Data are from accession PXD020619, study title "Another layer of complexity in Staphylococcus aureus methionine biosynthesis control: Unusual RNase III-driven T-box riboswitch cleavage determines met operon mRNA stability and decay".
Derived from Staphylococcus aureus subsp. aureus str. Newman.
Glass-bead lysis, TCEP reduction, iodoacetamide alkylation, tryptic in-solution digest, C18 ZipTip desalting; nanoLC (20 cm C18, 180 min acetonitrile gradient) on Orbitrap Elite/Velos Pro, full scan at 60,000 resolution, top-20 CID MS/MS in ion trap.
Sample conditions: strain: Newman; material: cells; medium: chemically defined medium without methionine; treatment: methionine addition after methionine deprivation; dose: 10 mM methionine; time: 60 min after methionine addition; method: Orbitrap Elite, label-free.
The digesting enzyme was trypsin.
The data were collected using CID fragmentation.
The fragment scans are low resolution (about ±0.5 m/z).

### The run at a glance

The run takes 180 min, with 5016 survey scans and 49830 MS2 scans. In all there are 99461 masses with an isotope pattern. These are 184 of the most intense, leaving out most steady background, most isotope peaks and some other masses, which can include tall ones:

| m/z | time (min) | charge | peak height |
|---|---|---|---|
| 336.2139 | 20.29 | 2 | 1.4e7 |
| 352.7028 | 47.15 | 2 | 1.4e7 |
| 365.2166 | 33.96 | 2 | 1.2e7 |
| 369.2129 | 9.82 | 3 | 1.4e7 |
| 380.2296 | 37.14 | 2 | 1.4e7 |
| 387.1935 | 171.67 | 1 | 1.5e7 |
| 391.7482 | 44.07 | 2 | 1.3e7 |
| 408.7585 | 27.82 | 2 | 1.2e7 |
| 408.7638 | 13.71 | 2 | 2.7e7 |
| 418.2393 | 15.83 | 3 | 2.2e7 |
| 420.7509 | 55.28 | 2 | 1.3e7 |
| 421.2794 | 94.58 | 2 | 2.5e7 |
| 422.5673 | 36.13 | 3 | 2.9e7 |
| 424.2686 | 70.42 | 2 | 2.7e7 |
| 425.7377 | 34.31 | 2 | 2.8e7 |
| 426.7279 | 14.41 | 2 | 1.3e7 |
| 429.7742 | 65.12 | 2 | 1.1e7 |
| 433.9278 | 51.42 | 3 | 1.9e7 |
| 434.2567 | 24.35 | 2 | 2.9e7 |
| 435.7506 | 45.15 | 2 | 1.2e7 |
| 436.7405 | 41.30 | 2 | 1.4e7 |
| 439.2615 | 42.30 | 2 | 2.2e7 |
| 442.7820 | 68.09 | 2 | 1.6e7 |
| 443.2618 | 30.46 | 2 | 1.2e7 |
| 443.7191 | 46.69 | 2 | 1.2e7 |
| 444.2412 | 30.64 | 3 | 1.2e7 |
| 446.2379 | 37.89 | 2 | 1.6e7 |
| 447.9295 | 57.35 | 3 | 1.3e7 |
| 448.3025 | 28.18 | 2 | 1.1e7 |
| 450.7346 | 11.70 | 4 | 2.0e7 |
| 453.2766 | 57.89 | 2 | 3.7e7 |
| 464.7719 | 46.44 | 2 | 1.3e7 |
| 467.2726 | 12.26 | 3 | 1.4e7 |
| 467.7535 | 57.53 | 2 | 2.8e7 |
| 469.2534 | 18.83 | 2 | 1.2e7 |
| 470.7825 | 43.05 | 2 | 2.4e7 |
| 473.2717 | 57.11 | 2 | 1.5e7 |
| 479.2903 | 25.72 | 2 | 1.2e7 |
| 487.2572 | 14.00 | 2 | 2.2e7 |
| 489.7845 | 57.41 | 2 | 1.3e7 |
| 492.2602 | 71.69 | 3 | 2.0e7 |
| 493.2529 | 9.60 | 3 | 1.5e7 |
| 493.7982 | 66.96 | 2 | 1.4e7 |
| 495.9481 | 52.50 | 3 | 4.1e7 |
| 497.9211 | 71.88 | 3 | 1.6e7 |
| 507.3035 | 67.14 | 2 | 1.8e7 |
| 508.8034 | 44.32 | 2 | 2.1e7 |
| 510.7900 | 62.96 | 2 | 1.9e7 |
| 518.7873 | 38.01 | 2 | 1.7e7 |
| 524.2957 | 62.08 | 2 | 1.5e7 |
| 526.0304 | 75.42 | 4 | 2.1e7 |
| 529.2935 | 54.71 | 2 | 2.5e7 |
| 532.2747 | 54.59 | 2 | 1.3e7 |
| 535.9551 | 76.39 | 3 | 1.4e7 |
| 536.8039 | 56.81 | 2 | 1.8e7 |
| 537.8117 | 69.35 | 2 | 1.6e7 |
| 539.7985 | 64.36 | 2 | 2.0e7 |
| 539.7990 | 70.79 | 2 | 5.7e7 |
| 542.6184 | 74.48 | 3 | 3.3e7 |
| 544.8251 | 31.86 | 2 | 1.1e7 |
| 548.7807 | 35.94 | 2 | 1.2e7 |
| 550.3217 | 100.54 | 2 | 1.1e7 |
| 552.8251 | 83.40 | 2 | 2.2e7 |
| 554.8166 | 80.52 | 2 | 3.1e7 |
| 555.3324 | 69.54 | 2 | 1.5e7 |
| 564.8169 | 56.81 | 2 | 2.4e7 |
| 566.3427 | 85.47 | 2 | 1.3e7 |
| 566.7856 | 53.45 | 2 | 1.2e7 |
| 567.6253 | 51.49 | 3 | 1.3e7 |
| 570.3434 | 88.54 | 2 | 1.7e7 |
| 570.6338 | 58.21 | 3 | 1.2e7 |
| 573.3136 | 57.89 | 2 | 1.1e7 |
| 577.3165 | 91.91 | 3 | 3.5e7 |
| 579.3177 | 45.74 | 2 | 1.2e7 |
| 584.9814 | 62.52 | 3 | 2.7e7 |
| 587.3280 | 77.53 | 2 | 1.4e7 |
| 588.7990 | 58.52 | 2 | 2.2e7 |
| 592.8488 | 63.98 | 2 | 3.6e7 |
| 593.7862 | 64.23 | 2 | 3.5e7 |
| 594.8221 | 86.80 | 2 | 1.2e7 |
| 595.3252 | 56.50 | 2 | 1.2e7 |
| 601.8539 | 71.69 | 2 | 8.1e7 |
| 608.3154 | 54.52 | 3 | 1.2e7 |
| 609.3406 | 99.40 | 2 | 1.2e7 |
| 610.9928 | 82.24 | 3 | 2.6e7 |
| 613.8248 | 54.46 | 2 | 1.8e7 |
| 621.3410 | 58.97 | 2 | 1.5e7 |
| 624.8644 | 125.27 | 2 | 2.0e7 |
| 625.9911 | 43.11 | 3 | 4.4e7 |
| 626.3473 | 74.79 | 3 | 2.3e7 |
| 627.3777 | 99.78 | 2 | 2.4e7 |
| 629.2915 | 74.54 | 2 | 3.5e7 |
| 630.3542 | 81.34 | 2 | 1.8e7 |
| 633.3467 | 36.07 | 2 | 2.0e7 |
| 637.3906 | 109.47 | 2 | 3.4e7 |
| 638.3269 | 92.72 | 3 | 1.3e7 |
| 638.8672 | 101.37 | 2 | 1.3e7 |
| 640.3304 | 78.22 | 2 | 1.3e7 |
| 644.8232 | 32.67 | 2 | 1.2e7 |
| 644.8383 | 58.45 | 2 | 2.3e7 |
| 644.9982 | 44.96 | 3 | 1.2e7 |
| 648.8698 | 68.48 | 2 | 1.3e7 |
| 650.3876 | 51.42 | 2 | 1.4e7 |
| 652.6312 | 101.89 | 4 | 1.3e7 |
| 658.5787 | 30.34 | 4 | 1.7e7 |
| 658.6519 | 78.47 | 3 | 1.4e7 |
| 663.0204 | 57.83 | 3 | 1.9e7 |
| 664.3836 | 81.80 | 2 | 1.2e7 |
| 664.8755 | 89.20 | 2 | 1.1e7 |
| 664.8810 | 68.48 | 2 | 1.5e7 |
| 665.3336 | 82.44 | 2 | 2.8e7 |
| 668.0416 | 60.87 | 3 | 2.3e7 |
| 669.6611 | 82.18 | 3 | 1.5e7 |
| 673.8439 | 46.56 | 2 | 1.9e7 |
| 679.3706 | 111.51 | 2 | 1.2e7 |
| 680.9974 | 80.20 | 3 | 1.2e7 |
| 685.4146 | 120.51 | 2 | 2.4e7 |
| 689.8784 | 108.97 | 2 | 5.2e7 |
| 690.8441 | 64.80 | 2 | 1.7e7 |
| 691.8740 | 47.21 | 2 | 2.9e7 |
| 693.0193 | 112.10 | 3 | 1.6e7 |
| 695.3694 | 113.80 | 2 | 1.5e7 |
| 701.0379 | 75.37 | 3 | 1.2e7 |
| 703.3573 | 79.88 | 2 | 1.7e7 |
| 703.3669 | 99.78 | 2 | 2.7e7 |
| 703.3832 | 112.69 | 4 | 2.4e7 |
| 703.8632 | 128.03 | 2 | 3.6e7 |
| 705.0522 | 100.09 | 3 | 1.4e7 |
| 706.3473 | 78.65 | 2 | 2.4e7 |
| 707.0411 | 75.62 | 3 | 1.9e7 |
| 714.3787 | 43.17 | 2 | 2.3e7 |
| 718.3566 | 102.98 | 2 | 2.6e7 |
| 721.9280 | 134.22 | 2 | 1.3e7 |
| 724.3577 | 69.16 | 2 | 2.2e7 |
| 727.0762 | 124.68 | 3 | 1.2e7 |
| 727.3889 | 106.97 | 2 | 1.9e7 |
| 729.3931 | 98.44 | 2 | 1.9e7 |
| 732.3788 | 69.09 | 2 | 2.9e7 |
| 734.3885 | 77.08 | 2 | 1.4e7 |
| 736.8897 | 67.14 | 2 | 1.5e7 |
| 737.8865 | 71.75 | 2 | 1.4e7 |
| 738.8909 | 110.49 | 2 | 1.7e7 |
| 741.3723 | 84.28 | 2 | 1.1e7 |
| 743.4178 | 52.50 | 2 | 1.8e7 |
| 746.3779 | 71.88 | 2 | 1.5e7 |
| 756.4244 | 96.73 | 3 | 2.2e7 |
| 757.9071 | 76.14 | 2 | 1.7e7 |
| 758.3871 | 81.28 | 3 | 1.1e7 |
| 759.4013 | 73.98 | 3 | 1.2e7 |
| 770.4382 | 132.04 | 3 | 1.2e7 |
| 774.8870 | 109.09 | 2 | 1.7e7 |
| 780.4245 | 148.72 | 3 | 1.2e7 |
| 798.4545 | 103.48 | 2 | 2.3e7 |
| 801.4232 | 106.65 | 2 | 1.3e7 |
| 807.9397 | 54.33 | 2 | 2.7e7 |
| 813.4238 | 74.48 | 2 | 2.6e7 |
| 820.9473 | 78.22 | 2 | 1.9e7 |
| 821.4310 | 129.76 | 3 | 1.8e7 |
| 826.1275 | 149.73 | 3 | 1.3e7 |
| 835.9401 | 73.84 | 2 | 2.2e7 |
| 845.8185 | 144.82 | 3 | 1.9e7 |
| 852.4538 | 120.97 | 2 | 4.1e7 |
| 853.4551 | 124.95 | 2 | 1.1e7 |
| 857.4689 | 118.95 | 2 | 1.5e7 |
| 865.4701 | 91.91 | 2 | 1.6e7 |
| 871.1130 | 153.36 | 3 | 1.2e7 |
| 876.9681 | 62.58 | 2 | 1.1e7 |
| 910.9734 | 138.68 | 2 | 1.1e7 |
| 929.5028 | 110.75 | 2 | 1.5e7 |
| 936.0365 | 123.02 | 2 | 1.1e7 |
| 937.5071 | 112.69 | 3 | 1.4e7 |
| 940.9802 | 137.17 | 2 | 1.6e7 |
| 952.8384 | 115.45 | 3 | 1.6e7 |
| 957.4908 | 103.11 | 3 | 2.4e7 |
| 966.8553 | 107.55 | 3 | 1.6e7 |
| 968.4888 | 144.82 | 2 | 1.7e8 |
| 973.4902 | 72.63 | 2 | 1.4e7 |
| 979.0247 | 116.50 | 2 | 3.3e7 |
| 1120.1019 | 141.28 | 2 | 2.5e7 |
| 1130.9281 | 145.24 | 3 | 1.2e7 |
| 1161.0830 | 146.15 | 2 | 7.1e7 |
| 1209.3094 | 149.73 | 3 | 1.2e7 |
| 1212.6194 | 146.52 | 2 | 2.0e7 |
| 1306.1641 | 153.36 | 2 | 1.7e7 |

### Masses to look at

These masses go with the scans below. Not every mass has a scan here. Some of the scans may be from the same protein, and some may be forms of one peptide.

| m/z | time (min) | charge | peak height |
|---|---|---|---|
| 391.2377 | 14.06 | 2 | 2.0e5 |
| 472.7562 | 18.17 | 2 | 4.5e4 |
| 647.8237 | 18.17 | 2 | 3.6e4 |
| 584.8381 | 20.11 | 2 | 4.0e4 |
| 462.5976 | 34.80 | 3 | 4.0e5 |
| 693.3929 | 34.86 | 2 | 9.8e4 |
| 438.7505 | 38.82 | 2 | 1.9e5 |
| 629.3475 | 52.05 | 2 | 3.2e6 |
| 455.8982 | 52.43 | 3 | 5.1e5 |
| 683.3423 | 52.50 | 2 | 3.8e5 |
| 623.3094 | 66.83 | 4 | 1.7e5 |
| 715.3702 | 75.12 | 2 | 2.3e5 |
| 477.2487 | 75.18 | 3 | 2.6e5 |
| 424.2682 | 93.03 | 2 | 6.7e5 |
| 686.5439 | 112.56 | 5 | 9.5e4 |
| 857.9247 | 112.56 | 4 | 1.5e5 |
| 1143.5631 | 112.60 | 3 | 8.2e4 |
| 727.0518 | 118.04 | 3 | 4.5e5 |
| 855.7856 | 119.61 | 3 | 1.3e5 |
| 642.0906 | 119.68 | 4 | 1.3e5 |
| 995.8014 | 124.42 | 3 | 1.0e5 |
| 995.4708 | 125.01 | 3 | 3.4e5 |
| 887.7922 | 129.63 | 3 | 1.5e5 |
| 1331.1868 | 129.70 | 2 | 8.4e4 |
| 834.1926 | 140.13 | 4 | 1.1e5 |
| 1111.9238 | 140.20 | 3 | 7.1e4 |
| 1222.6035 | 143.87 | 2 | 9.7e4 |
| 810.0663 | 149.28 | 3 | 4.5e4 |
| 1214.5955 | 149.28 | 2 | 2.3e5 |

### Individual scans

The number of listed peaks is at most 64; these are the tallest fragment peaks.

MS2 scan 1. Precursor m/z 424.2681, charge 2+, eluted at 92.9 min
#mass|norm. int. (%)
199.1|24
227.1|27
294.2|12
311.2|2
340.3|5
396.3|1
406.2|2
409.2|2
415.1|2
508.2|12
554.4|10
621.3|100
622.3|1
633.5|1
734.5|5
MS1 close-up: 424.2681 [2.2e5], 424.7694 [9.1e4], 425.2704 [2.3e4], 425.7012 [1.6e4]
Identified fragments: {"294.2": "y2 +FK", "409.2": "y3 +D", "508.2": "y4 +V", "621.3": "y5 +L", "734.5": "y6 +L", "227.1": "b2 +LL", "340.3": "b3 +L", "554.4": "b5 +VD", "199.1": "a2", "622.3": "y5 isotope"}
First choice: LLLVDFK
Confidence: secure, 99%

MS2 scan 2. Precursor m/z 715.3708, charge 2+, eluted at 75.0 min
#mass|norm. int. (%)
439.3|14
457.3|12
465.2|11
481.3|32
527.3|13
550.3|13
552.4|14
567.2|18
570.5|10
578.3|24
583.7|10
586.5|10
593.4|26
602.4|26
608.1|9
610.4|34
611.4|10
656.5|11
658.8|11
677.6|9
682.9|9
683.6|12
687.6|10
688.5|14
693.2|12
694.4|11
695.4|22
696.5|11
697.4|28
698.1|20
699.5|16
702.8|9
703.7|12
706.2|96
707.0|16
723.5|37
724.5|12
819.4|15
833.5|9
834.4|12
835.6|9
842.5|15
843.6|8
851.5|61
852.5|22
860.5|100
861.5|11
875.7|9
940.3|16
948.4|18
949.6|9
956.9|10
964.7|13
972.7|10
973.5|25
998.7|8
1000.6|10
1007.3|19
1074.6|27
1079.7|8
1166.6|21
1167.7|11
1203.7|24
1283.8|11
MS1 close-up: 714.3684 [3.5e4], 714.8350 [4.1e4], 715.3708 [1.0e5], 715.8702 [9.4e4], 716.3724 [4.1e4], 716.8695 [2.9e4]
Identified fragments: {"527.3": "y4", "656.5": "y5 +E", "860.5": "y7 +FG", "973.5": "y8 +L", "1074.6": "y9 +T", "1203.7": "y10 +E", "602.4": "y10++", "457.3": "b4", "570.5": "b5 +L", "1283.8": "b11", "695.4": "y6-H2O", "439.3": "b4-H2O", "552.4": "b5-H2O", "699.5": "b6-H2O", "1000.6": "b9-H2O", "706.2": "precursor-H2O++", "696.5": "y6-H2O isotope", "861.5": "y7 isotope"}
First choice: LIETLFGEDQHK
Confidence: secure, 99%

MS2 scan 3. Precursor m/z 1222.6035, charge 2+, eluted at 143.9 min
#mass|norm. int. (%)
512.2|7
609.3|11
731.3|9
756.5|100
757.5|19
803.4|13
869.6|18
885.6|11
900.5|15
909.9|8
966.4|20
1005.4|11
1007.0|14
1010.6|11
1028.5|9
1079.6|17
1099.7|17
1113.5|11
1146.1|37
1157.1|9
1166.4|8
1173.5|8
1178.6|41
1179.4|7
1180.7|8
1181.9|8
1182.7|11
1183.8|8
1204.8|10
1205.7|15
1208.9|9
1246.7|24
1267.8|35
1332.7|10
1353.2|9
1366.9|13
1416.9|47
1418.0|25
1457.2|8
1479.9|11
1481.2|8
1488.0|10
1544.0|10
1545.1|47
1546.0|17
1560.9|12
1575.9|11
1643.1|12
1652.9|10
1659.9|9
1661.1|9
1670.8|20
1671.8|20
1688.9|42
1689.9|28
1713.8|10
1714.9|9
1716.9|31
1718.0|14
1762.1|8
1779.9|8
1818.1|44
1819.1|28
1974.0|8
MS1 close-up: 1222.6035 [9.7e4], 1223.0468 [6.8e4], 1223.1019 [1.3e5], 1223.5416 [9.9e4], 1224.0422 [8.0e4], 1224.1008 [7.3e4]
Identified fragments: {"756.5": "y6", "869.6": "y7 +I", "1099.7": "y9 +TE", "1246.7": "y10 +M(+15.99)", "1416.9": "y12 +GI", "1488.0": "y13 +A", "1545.1": "y14 +G", "1659.9": "y15 +D", "1716.9": "y16 +G", "1818.1": "y17 +T", "909.9": "y17++", "966.4": "y18++ +I", "900.5": "b11", "1028.5": "b13 +GA", "1575.9": "b18", "1688.9": "b19 +I", "609.3": "b8-H2O", "1010.6": "b13-H2O", "1180.7": "b15-H2O", "1670.8": "b19-H2O", "1418.0": "y12 isotope", "1546.0": "y14 isotope", "1661.1": "y15 isotope", "1671.8": "b19-H2O isotope", "1689.9": "b19 isotope", "1718.0": "y16 isotope", "1819.1": "y17 isotope"}
First choice: GGVGADGITGDGAGIM(+15.99)TEIPFAFFK
Confidence: probable, 90%

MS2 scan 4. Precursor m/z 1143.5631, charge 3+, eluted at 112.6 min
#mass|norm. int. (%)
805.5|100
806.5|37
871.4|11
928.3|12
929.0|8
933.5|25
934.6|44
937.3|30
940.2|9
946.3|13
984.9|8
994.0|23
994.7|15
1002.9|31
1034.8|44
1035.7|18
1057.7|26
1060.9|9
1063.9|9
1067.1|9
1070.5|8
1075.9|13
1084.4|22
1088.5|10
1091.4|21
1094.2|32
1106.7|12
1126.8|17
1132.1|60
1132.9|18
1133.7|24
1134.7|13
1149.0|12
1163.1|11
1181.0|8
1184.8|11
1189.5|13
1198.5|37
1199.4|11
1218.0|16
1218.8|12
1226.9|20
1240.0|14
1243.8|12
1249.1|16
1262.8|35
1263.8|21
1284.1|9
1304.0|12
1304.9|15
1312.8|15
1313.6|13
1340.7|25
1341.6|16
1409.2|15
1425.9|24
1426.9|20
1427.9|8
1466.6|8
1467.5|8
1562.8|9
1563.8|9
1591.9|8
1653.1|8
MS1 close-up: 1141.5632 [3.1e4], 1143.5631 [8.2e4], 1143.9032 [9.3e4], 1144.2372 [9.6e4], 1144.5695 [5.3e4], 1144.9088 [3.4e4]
Identified fragments: {"805.5": "y7", "933.5": "y8 +K", "1034.8": "y9 +T", "1133.7": "y10 +V", "1262.8": "y11 +E", "1425.9": "y12 +Y", "1653.1": "y14 +NL", "1226.9": "y21++", "1106.7": "b9", "1243.8": "b10 +H", "1562.8": "b13 +GFD", "946.3": "b16++ +LTN", "1002.9": "b17++ +L", "1084.4": "b18++ +Y", "1149.0": "b19++ +E", "1198.5": "b20++ +V", "1312.8": "b22++ +TK", "1088.5": "b9-H2O", "806.5": "y7 isotope", "1035.7": "y9 isotope", "1134.7": "y10 isotope", "1263.8": "y11 isotope", "1426.9": "y12 isotope", "1563.8": "b13 isotope"}
First choice: EIQQNHNLEHGFDLTNLYEVTKPYIAEGR
Confidence: secure, 99%

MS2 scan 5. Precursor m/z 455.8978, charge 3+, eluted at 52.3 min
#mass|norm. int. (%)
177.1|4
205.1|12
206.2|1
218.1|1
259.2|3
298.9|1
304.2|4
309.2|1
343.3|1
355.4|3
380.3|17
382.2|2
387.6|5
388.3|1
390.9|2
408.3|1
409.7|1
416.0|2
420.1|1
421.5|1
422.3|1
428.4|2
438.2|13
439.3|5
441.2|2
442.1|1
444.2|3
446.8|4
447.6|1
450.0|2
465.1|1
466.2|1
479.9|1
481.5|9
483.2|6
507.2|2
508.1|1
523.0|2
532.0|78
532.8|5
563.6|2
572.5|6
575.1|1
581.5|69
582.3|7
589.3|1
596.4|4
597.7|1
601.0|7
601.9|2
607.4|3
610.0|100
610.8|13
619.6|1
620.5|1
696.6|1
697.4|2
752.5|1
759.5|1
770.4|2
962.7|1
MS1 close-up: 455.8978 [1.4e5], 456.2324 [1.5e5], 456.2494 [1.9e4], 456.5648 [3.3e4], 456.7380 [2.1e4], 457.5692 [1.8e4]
Identified fragments: {"355.4": "y3 +HAK", "483.2": "y4 +Q", "596.4": "y5 +L", "380.3": "y6++ +Y", "438.2": "y7++ +D", "481.5": "y8++ +S", "532.0": "y9++ +T", "581.5": "y10++ +V", "610.0": "y11++ +G", "205.1": "b2 +FG", "607.4": "b6", "770.4": "b7 +Y", "523.0": "y9-H2O++", "572.5": "y10-H2O++", "177.1": "a2"}
First choice: FGVTSDYLQHAK
Confidence: secure, 99%

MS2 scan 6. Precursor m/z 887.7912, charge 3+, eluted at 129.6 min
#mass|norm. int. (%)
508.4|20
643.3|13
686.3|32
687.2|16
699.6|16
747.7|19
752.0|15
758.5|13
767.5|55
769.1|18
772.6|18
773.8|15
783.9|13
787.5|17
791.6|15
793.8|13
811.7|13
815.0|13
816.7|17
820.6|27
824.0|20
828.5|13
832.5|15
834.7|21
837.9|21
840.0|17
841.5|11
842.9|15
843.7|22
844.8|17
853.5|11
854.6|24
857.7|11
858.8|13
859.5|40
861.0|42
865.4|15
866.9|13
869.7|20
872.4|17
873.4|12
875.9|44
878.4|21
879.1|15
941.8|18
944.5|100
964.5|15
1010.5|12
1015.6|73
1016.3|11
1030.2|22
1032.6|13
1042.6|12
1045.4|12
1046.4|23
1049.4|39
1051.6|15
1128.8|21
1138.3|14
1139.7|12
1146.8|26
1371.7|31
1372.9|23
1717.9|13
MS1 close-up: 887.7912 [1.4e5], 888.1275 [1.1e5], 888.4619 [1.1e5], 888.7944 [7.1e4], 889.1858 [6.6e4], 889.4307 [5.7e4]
Identified fragments: {"944.5": "y8", "1015.6": "y9 +A", "508.4": "y9++", "1128.8": "y10 +L", "828.5": "y16++", "1010.5": "y19++ +SYL", "643.3": "b6", "767.5": "b15++", "824.0": "b16++ +L", "1717.9": "b17 +A", "859.5": "b17++", "1030.2": "b20++ +PDE", "758.5": "b15-H2O++", "815.0": "b16-H2O++"}
First choice: IVTSELSYLGGEGNLLAPDETVLDR
Confidence: uncertain, 60%

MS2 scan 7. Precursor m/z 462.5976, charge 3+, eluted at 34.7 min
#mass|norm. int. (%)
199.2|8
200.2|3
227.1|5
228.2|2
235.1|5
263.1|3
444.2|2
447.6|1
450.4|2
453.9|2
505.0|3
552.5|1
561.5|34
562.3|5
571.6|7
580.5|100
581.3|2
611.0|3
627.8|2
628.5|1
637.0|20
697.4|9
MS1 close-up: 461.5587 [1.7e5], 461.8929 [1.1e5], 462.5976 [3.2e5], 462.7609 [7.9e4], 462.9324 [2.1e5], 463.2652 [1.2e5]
Identified fragments: {"580.5": "y10++", "637.0": "y11++ +L", "227.1": "b2 +IL", "199.2": "a2"}
First choice: ILGSEHEVVFKK
Confidence: probable, 85%

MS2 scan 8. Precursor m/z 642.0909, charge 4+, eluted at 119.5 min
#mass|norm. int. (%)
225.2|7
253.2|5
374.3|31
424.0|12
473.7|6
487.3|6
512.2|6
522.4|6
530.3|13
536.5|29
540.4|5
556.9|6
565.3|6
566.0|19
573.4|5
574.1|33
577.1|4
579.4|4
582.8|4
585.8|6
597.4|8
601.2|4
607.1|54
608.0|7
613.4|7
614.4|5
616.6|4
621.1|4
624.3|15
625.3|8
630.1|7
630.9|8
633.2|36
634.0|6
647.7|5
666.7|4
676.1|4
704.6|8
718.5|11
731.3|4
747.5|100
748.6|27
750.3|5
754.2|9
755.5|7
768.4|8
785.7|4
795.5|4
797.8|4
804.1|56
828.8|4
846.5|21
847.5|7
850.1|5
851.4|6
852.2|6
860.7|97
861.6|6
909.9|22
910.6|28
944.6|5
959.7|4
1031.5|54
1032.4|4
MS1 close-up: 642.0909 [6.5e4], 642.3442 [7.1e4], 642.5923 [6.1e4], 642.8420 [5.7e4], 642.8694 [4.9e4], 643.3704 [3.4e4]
Identified fragments: {"374.3": "y3 +AQR", "487.3": "y4 +L", "747.5": "y6 +PY", "846.5": "y7 +V", "424.0": "y7++", "959.7": "y8 +I", "718.5": "y13++", "754.2": "y14++ +A", "530.3": "b9++", "566.0": "b10++ +A", "676.1": "b12++ +YG", "768.4": "b14++ +AN", "804.1": "b15++ +A", "536.5": "b15+++", "860.7": "b16++ +I", "574.1": "b16+++", "909.9": "b17++ +V", "607.1": "b17+++", "748.6": "y6 isotope", "847.5": "y7 isotope"}
First choice: EVHHVAC(+57.02)LLAYGANAIVPYLAQR
Confidence: secure, 99%

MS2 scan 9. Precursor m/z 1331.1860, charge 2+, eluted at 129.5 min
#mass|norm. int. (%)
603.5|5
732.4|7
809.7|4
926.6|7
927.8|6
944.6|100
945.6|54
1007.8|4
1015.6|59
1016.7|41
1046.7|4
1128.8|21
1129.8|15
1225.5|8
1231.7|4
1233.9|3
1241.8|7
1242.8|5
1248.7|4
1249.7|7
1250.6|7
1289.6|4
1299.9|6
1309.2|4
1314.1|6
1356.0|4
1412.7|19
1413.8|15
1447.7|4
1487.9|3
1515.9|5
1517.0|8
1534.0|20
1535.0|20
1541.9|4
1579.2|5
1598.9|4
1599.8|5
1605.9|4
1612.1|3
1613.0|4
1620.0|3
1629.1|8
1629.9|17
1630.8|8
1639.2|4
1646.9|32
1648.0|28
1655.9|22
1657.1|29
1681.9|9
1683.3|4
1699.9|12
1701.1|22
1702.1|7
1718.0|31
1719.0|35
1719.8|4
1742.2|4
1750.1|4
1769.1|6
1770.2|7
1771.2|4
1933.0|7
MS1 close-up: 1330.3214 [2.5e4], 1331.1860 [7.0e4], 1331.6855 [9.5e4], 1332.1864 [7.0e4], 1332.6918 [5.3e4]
Identified fragments: {"603.5": "y5", "732.4": "y6 +E", "944.6": "y8 +PD", "1015.6": "y9 +A", "1128.8": "y10 +L", "1241.8": "y11 +L", "1356.0": "y12 +N", "1412.7": "y13 +G", "1541.9": "y14 +E", "1598.9": "y15 +G", "1655.9": "y16 +G", "1769.1": "y17 +L", "1225.5": "y23++", "1249.7": "b12", "1534.0": "b15 +GNL", "1646.9": "b16 +L", "1718.0": "b17 +A", "926.6": "y8-H2O", "1231.7": "b12-H2O", "1515.9": "b15-H2O", "1517.0": "b15-NH3", "1629.1": "b16-H2O", "1629.9": "b16-NH3", "1699.9": "b17-H2O", "1701.1": "b17-NH3", "945.6": "y8 isotope", "1016.7": "y9 isotope", "1129.8": "y10 isotope", "1242.8": "y11 isotope", "1250.6": "b12 isotope", "1413.8": "y13 isotope", "1535.0": "b15 isotope", "1599.8": "y15 isotope", "1630.8": "b16-NH3 isotope", "1648.0": "b16 isotope", "1702.1": "b17-NH3 isotope", "1719.0": "b17 isotope", "1770.2": "y17 isotope"}
First choice: IVTSELSYLGGEGNLLAPDETVLDR
Confidence: secure, 99%

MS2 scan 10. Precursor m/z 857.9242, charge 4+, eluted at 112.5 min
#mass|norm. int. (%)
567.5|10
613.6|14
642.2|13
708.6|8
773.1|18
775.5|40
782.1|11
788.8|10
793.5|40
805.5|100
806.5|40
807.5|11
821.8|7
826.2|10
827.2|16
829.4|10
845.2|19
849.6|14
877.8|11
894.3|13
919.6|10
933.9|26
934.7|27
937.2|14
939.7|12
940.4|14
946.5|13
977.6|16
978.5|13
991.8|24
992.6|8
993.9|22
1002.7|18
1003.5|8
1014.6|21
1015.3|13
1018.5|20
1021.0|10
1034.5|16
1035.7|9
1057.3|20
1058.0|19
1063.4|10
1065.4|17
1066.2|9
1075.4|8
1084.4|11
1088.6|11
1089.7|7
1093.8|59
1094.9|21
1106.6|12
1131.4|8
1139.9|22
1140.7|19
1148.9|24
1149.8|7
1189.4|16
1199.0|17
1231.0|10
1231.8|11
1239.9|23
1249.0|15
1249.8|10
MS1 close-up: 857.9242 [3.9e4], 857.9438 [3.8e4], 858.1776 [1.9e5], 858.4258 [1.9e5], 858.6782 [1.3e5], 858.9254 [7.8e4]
The same neutral mass as scan 4, at another charge and at about the same time. The peaks in common include that scan's b9, b17++, b19++, y7 and y9.
Identified fragments: {"805.5": "y7", "1034.5": "y9 +TK", "827.2": "y14++", "877.8": "y15++ +T", "991.8": "y17++ +DL", "1065.4": "y18++ +F", "1093.8": "y19++ +G", "775.5": "y20+++ +H", "977.6": "b8", "1106.6": "b9 +E", "782.1": "b13++", "1002.7": "b17++", "1148.9": "b19++ +YE", "1249.0": "b21++ +VT", "1088.6": "b9-H2O", "806.5": "y7 isotope", "1035.7": "y9 isotope"}
First choice: EIQQNHNLEHGFDLTNLYEVTKPYIAEGR
Confidence: secure, 99%

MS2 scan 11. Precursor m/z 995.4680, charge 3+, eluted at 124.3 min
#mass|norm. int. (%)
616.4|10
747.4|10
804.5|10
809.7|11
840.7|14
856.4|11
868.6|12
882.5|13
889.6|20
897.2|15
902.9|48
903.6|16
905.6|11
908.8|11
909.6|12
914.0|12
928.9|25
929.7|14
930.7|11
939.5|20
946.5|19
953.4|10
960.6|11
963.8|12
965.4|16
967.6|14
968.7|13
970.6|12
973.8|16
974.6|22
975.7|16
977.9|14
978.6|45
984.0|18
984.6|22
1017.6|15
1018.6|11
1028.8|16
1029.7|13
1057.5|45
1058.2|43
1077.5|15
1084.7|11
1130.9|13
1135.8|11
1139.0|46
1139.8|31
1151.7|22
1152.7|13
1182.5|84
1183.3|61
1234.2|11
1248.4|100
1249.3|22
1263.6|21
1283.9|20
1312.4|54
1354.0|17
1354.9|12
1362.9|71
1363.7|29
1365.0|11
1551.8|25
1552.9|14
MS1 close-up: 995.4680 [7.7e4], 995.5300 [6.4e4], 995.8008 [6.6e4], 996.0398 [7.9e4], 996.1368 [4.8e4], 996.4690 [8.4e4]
Identified fragments: {"616.4": "y6", "747.4": "y7 +M", "946.5": "y9 +QA", "1017.6": "y10 +A", "1028.8": "y20++", "1057.5": "y21++ +G", "1139.0": "y22++ +Y", "1182.5": "y23++ +S", "984.6": "b19++", "1362.9": "b26++", "1018.6": "y10 isotope"}
First choice: FNTGAMSYGSISAEAHETLAQAMNQLGGK
Confidence: probable, 85%
Alternative assignments: FNTGAMSYGSISAEAHETLAQAMNQIGGK (outside chance, 5%)

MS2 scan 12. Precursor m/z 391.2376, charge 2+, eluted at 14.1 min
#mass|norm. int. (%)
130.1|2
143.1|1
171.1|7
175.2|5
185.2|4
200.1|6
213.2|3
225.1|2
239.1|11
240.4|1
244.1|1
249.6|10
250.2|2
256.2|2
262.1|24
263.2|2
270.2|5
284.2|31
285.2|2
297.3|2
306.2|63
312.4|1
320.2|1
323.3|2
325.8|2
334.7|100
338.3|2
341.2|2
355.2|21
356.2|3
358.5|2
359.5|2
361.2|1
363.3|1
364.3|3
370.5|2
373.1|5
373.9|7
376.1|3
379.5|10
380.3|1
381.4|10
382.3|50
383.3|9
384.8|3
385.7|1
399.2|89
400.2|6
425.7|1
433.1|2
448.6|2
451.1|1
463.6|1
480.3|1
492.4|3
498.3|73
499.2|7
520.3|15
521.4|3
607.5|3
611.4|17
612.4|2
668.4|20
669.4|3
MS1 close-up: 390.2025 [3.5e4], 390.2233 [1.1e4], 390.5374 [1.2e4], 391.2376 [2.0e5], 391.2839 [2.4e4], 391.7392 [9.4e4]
Identified fragments: {"175.2": "y1 +R", "262.1": "y2 +S", "399.2": "y3 +H", "498.3": "y4 +V", "249.6": "y4++", "611.4": "y5 +L", "306.2": "y5++", "668.4": "y6 +G", "334.7": "y6++", "171.1": "b2 +LG", "284.2": "b3 +L", "520.3": "b5 +VH", "607.5": "b6 +S", "355.2": "a4", "492.4": "a5", "382.3": "precursor-H2O++", "400.2": "y3 isotope", "499.2": "y4 isotope", "521.4": "b5 isotope", "612.4": "y5 isotope", "669.4": "y6 isotope"}
First choice: LGLVHSR
Confidence: secure, 98%

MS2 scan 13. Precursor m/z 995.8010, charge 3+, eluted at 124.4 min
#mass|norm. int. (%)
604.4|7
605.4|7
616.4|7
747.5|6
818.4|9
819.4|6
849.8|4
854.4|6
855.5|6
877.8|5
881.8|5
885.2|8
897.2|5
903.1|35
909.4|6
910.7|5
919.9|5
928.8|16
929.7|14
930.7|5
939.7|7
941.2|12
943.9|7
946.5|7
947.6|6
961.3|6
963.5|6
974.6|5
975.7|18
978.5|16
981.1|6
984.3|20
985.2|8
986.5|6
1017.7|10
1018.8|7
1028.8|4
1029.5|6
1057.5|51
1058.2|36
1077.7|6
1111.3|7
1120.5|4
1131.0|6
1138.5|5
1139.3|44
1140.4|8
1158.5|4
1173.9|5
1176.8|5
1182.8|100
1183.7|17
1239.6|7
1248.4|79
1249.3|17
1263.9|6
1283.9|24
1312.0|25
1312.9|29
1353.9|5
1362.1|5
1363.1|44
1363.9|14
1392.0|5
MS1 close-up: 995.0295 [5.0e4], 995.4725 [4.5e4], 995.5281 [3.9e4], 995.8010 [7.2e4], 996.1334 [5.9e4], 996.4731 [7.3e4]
Against scan 11, the neutral mass is about 1.00 Da heavier. Recurring here: that scan's b19++, y6, y7, y21++, y22++ and y23++.
Identified fragments: {"616.4": "y6", "747.5": "y7 +M", "818.4": "y8 +A", "928.8": "y18++", "1057.5": "y21++ +GSI", "1139.3": "y22++ +Y", "1182.8": "y23++ +S", "1248.4": "y24++ +M", "1283.9": "y25++ +A", "1312.0": "y26++ +G", "984.3": "b19++", "854.4": "b8-H2O", "975.7": "b19-H2O++", "1363.1": "b26++ or y27++", "819.4": "y8 isotope"}
First choice: FNTGAMSYGSISAEAHETLAQ(+0.98)AMNQLGGK
Confidence: favoured, 70%
Alternative assignments: FNTGAMSYGSISAEAHETLAQAMNQLGGK as its M+1 isotope (outside chance, 10%); FNTGAMSYGSISAEAHETLAQAMN(+0.98)QLGGK (outside chance, 5%)

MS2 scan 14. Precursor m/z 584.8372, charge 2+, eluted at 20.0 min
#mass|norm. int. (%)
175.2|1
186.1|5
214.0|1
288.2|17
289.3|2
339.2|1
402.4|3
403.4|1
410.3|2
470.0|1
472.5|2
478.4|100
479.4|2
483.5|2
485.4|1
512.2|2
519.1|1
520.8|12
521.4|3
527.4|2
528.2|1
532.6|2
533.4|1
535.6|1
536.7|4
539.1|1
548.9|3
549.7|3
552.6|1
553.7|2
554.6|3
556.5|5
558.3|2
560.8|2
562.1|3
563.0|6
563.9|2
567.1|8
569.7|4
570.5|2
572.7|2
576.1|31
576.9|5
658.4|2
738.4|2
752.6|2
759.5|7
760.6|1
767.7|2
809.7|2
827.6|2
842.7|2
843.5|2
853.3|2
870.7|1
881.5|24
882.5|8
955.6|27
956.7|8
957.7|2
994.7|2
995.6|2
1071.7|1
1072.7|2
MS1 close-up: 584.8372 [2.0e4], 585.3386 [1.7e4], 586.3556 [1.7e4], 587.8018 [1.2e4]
Identified fragments: {"402.4": "y4", "759.5": "y7 +NKD", "955.6": "y9 +PV", "478.4": "y9++", "186.1": "a2", "994.7": "a10", "576.1": "precursor-H2O++", "760.6": "y7 isotope", "956.7": "y9 isotope"}
First choice: NVPVNKDAIAK
Confidence: probable, 90%

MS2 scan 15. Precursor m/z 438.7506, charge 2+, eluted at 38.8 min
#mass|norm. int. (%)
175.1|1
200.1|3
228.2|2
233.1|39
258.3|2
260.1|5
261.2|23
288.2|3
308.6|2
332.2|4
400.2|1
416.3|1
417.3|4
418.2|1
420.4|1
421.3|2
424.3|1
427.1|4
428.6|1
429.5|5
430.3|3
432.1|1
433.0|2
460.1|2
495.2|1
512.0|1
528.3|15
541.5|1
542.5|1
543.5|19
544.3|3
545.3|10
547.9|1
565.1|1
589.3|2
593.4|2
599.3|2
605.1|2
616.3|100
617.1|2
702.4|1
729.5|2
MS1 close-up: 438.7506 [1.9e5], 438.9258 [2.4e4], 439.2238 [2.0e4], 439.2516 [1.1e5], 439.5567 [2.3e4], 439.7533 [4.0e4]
Identified fragments: {"288.2": "y2 +LR", "417.3": "y3 +E", "545.3": "y4 +Q", "616.3": "y5 +A", "308.6": "y5++", "261.2": "b2 +FI", "332.2": "b3 +A", "589.3": "b5 +QE", "528.3": "y4-NH3", "233.1": "a2", "418.2": "y3 isotope"}
First choice: FIAQELR
Confidence: favoured, 70%
Alternative assignments: FIAQEIR (outside chance, 30%)

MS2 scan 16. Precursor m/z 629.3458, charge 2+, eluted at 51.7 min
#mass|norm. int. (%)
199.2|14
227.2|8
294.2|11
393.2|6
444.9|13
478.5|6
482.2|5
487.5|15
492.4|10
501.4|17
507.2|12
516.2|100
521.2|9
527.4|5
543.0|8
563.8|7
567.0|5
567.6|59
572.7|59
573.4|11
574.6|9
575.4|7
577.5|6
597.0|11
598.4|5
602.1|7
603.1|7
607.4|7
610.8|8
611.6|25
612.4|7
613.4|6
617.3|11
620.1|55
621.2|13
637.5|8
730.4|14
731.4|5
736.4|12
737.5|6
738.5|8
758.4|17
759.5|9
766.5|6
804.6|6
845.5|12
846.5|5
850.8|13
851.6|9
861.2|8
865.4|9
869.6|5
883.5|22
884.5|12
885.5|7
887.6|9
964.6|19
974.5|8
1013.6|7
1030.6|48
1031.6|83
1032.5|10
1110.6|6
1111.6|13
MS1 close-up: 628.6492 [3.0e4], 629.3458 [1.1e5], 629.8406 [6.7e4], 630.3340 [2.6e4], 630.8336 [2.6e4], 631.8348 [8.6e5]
Against scan 7, this peptide measures about 128.09 Da lighter. The peaks in common include scan 7's b2. Shifted by that mass, divided by the ion's charge: scan 7's y10++ to 516.2 (y9++ here), y11++ to 572.7 (y10++ here).
Identified fragments: {"294.2": "y2 +FK", "393.2": "y3 +V", "492.4": "y4 +V", "758.4": "y6 +HE", "887.6": "y7 +E", "974.5": "y8 +S", "1031.6": "y9 +G", "516.2": "y9++", "572.7": "y10++ +L", "227.2": "b2 +IL", "637.5": "b6", "766.5": "b7 +E", "865.4": "b8 +V", "964.6": "b9 +V", "1111.6": "b10 +F", "869.6": "y7-H2O", "1013.6": "y9-H2O", "563.8": "y10-H2O++", "482.2": "b5-H2O", "199.2": "a2", "620.1": "precursor-H2O++", "759.5": "y6 isotope", "1032.5": "y9 isotope"}
First choice: ILGSEHEVVFK
Confidence: secure, 99%

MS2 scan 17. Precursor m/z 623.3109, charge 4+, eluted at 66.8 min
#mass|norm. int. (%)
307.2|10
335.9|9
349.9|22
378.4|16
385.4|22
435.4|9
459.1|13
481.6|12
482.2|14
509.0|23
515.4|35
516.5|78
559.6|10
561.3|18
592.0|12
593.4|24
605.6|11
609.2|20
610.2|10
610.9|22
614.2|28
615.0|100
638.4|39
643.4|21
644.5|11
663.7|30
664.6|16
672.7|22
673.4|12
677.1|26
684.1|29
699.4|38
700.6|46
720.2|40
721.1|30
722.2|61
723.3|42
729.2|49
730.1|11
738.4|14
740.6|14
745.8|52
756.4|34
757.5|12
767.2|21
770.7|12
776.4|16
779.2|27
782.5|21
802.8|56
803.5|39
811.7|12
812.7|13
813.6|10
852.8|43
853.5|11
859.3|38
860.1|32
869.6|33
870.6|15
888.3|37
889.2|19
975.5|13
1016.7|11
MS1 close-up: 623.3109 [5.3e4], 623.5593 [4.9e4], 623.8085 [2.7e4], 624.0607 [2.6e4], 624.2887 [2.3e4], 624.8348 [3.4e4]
Identified fragments: {"307.2": "y2 +C(+57.02)K", "378.4": "y3 +A", "515.4": "y4 +H", "643.4": "y5 +Q", "756.4": "y6 +L", "869.6": "y7 +L", "435.4": "y7++", "1016.7": "y8 +F", "509.0": "y8++", "609.2": "y10++ +SI", "673.4": "y11++ +E", "722.2": "y12++ +P", "779.2": "y13++ +N", "852.8": "y14++ +F", "888.3": "y15++ +A", "745.8": "y19+++", "811.7": "b14++", "561.3": "b5-H2O", "644.5": "y5 isotope", "757.5": "y6 isotope", "870.6": "y7 isotope"}
First choice: QQGQHHAFNPESIFLLQHAC(+57.02)K
Confidence: secure, 99%

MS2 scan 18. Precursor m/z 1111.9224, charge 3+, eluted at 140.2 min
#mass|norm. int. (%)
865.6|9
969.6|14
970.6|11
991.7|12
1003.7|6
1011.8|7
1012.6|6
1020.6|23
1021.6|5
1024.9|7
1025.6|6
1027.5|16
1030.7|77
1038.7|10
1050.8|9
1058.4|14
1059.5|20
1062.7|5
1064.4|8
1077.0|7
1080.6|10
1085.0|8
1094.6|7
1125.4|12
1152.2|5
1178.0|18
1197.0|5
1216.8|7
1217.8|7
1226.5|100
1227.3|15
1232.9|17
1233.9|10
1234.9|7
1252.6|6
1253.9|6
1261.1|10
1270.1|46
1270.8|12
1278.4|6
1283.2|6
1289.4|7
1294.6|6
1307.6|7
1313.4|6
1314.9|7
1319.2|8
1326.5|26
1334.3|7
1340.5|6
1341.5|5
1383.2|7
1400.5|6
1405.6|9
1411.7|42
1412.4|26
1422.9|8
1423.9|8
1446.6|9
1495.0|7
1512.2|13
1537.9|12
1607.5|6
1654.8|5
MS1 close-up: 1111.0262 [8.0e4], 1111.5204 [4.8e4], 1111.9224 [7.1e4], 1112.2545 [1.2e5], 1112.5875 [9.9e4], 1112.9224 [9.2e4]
Identified fragments: {"1050.8": "y9", "1294.6": "y11 +ED", "1495.0": "y13 +SI", "1080.6": "y18++", "1178.0": "y20++ +PP", "1226.5": "y21++ +P", "1270.1": "y22++ +S", "1326.5": "y23++ +I", "1020.6": "b20++", "1085.0": "b21++ +E", "1537.9": "b29++", "865.6": "b10-H2O", "1059.5": "b12-H2O", "1411.7": "b27++ or y25++"}
First choice: GSTPGIGLISPPPHHDIYSIEDLAQLIHDLK
Confidence: probable, 90%

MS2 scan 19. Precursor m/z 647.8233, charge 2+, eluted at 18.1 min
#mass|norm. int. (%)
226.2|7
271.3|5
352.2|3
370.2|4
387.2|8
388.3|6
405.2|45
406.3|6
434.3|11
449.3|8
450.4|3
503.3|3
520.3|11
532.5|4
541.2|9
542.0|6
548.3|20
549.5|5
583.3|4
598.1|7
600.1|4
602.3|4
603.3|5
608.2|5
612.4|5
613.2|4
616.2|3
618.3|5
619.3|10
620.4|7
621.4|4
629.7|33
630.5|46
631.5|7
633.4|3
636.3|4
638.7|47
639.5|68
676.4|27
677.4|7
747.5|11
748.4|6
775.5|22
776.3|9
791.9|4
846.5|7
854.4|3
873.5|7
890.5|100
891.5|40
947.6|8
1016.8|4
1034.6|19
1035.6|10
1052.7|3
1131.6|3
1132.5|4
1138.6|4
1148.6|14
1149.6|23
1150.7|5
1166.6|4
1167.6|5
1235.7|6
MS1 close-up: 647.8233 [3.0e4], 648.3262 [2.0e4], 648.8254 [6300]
Identified fragments: {"405.2": "y4", "520.3": "y5 +D", "619.3": "y6 +V", "747.5": "y7 +Q", "846.5": "y8 +V", "1138.6": "y10 +YE", "449.3": "b3 +RYE", "548.3": "b4 +V", "676.4": "b5 +Q", "775.5": "b6 +V", "890.5": "b7 +D", "947.6": "b8 +G", "1034.6": "b9 +S", "1148.6": "b10 +N", "387.2": "y4-H2O", "503.3": "y5-NH3", "602.3": "y6-NH3", "873.5": "b7-NH3", "1131.6": "b10-NH3", "638.7": "precursor-H2O++", "406.3": "y4 isotope", "450.4": "b3 isotope", "677.4": "b5 isotope", "748.4": "y7 isotope", "776.3": "b6 isotope", "891.5": "b7 isotope", "1035.6": "b9 isotope"}
First choice: RYEVQVDGSNK
Confidence: secure, 99%

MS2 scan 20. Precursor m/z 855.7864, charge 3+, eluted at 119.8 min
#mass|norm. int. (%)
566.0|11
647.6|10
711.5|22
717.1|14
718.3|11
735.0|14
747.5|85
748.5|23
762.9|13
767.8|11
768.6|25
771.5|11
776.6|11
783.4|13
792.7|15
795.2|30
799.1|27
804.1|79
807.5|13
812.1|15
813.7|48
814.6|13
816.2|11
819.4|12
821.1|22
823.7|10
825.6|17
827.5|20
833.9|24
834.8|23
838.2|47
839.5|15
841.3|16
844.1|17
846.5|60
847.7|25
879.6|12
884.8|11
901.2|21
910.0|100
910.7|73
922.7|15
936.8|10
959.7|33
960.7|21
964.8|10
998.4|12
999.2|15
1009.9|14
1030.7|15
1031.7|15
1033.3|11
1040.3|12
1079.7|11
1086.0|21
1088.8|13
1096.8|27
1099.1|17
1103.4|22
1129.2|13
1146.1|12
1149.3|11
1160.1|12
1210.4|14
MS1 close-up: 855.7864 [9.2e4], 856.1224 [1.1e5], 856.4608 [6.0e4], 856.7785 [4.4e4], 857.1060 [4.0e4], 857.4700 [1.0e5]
Same neutral mass as scan 8, in a different charge state and at about the same time. Shared peaks include that scan's b10++, b14++, b15++, b17++, y6, y7 and y8.
Identified fragments: {"747.5": "y6", "846.5": "y7 +V", "959.7": "y8 +I", "1030.7": "y9 +A", "566.0": "b10++", "647.6": "b11++ +Y", "711.5": "b13++ +GA", "768.6": "b14++ +N", "804.1": "b15++ +A", "910.0": "b17++ +IV", "1040.3": "b19++ +PY", "1096.8": "b20++ +L", "748.5": "y6 isotope", "847.7": "y7 isotope", "960.7": "y8 isotope"}
First choice: EVHHVAC(+57.02)LLAYGANAIVPYLAQR
Confidence: probable, 90%

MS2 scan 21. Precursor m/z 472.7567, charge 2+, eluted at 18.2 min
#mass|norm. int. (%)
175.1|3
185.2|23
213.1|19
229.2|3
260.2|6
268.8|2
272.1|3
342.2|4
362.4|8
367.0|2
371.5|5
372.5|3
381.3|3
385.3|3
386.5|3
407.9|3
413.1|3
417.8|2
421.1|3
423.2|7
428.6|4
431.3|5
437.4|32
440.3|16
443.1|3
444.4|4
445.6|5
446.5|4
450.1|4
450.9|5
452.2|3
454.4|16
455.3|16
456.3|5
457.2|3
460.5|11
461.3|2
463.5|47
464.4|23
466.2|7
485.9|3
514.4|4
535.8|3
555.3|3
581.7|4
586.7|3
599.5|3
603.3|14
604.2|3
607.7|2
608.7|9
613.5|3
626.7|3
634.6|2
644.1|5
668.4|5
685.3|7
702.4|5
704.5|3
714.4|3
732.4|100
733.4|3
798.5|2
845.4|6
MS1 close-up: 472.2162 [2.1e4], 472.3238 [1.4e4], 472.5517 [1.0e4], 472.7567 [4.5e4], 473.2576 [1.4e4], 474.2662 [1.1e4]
Identified fragments: {"260.2": "y2 +LK", "603.3": "y5 +NND", "732.4": "y6 +E", "845.4": "y7 +I", "213.1": "b2 +VI", "342.2": "b3 +E", "456.3": "b4 +N", "685.3": "b6 +ND", "798.5": "b7 +L", "714.4": "y6-H2O", "668.4": "b6-NH3", "185.2": "a2", "463.5": "precursor-H2O++", "604.2": "y5 isotope", "733.4": "y6 isotope"}
First choice: VIENNDLK
Confidence: secure, 99%

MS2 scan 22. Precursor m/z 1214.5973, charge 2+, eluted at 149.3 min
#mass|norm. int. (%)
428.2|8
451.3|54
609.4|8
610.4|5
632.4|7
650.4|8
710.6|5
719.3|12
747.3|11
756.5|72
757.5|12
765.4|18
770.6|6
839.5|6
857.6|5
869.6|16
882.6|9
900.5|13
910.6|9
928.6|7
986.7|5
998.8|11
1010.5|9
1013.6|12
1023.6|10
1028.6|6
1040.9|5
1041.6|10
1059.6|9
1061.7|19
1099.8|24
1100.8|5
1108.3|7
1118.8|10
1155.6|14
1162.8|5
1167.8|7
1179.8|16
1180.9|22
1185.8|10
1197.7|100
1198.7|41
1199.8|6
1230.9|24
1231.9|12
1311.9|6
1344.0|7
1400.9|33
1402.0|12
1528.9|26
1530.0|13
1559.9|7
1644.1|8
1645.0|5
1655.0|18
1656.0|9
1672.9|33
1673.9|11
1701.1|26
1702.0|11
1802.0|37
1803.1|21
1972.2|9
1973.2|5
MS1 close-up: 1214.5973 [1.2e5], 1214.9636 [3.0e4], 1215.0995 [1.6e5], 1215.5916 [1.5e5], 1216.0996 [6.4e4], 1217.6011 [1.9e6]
Against scan 3, the neutral mass is about 16.01 Da lighter. Shared peaks include that scan's b11, b13, y6, y7 and y9. Moved by the same mass: that scan's b18 to 1559.9, b19 to 1672.9, y10 to 1230.9, y12 to 1400.9, y14 to 1528.9.
Identified fragments: {"756.5": "y6", "869.6": "y7 +I", "998.8": "y8 +E", "1099.8": "y9 +T", "1230.9": "y10 +M", "1344.0": "y11 +I", "1400.9": "y12 +G", "1528.9": "y14 +GA", "1644.1": "y15 +D", "1701.1": "y16 +G", "1802.0": "y17 +T", "1972.2": "y19 +GI", "986.7": "y19++", "1108.3": "y22++ +GAD", "900.5": "b11", "1028.6": "b13 +GA", "1559.9": "b18", "1672.9": "b19 +I", "609.4": "b8-H2O", "710.6": "b9-H2O", "882.6": "b11-H2O", "1010.5": "b13-H2O", "1311.9": "b16-H2O", "1655.0": "b19-H2O", "1100.8": "y9 isotope", "1231.9": "y10 isotope", "1402.0": "y12 isotope", "1530.0": "y14 isotope", "1656.0": "b19-H2O isotope", "1673.9": "b19 isotope", "1702.0": "y16 isotope", "1803.1": "y17 isotope", "1973.2": "y19 isotope"}
First choice: GGVGADGITGDGAGIMTEIPFAFFK
Confidence: secure, 99%

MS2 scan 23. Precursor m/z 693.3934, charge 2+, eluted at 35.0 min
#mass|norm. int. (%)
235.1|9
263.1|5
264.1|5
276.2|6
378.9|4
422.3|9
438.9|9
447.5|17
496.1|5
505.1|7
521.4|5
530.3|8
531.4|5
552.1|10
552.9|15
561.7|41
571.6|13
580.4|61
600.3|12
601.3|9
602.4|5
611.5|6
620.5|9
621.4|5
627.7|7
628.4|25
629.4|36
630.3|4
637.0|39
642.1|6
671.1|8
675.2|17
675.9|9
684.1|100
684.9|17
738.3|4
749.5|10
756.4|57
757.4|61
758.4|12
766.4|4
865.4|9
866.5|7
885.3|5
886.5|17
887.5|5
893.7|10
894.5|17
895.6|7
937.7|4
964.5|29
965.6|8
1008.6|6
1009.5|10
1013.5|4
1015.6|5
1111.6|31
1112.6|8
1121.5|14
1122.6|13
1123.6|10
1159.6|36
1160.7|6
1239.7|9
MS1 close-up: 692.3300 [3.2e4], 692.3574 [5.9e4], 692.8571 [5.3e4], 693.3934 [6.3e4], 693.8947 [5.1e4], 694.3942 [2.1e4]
Against scan 16, this peptide measures about 128.10 Da heavier. The peaks in common include scan 16's b7, b8, b9 and b10. Moved by the same mass: scan 16's y2 to 422.3 (y3 here), y3 to 521.4 (y4 here), y4 to 620.5 (y5 here), y6 to 886.5 (y7 here), y7 to 1015.6 (y8 here).
Identified fragments: {"422.3": "y3 +FKK", "521.4": "y4 +V", "620.5": "y5 +V", "749.5": "y6 +E", "886.5": "y7 +H", "1015.6": "y8 +E", "552.1": "y9++ +S", "1159.6": "y10 +G", "580.4": "y10++", "637.0": "y11++ +L", "766.4": "b7", "865.4": "b8 +V", "964.5": "b9 +V", "1111.6": "b10 +F", "1239.7": "b11 +K", "738.3": "a7", "684.1": "precursor-H2O++", "621.4": "y5 isotope", "887.5": "y7 isotope", "965.6": "b9 isotope", "1112.6": "b10 isotope", "1160.7": "y10 isotope"}
First choice: ILGSEHEVVFKK
Confidence: secure, 99%

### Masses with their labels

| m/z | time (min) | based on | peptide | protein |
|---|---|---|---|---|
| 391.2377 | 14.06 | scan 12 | LGLVHSR | gltB |
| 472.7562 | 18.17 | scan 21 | VIENNDLK | gltB |
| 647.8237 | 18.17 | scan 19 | RYEVQVDGSNK | gltB |
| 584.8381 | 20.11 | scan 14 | NVPVNKDAIAK | gltB |
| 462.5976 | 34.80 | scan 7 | ILGSEHEVVFKK | gltB |
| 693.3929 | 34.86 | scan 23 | ILGSEHEVVFKK | gltB |
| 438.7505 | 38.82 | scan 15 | FIAQELR (I or L uncertain) | gltB |
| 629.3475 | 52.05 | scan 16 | ILGSEHEVVFK | gltB |
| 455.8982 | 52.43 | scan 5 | FGVTSDYLQHAK | gltB |
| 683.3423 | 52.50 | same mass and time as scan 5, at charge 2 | FGVTSDYLQHAK | gltB |
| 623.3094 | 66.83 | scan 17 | QQGQHHAFNPESIFLLQHAC(+57.02)K | gltB |
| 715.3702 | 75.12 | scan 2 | LIETLFGEDQHK | gltB |
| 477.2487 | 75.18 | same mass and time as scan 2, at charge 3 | LIETLFGEDQHK | gltB |
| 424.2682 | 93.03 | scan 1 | LLLVDFK | gltB |
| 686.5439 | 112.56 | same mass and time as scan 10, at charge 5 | EIQQNHNLEHGFDLTNLYEVTKPYIAEGR | gltB |
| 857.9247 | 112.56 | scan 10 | EIQQNHNLEHGFDLTNLYEVTKPYIAEGR | gltB |
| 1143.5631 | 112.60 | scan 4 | EIQQNHNLEHGFDLTNLYEVTKPYIAEGR | gltB |
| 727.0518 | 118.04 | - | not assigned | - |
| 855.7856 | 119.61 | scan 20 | EVHHVAC(+57.02)LLAYGANAIVPYLAQR | gltB |
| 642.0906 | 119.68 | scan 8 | EVHHVAC(+57.02)LLAYGANAIVPYLAQR | gltB |
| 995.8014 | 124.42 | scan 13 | FNTGAMSYGSISAEAHETLAQ(+0.98)AMNQLGGK (modification uncertain) | gltB |
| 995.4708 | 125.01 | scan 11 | FNTGAMSYGSISAEAHETLAQAMNQLGGK | gltB |
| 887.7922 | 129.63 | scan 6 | IVTSELSYLGGEGNLLAPDETVLDR (uncertain) | gltB, if the peptide is right |
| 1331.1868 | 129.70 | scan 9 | IVTSELSYLGGEGNLLAPDETVLDR | gltB |
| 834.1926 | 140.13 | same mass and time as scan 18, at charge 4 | GSTPGIGLISPPPHHDIYSIEDLAQLIHDLK | gltB |
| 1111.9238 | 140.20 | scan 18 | GSTPGIGLISPPPHHDIYSIEDLAQLIHDLK | gltB |
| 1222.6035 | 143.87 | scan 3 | GGVGADGITGDGAGIM(+15.99)TEIPFAFFK | gltB |
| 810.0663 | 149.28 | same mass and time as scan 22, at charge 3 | GGVGADGITGDGAGIMTEIPFAFFK | gltB |
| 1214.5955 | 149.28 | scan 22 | GGVGADGITGDGAGIMTEIPFAFFK | gltB |

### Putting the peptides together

- Scans 1, 2, 3, 4, 5, 7, 8, 9, 10, 11, 12, 13, 14, 15, 16, 17, 18, 19, 20, 21, 22 and 23: 17 peptides of Glutamate synthase, large subunit (gltB, A0A0H3KEH4). These scans cover residues 51-75, 100-111, 125-135, 216-222, 263-274, 401-407, 411-418, 526-550, 654-676, 781-801, 850-878, 890-900, 912-923, 955-985, 1138-1144 and 1196-1224 of its 1499 residues. Scan 6 may belong here too.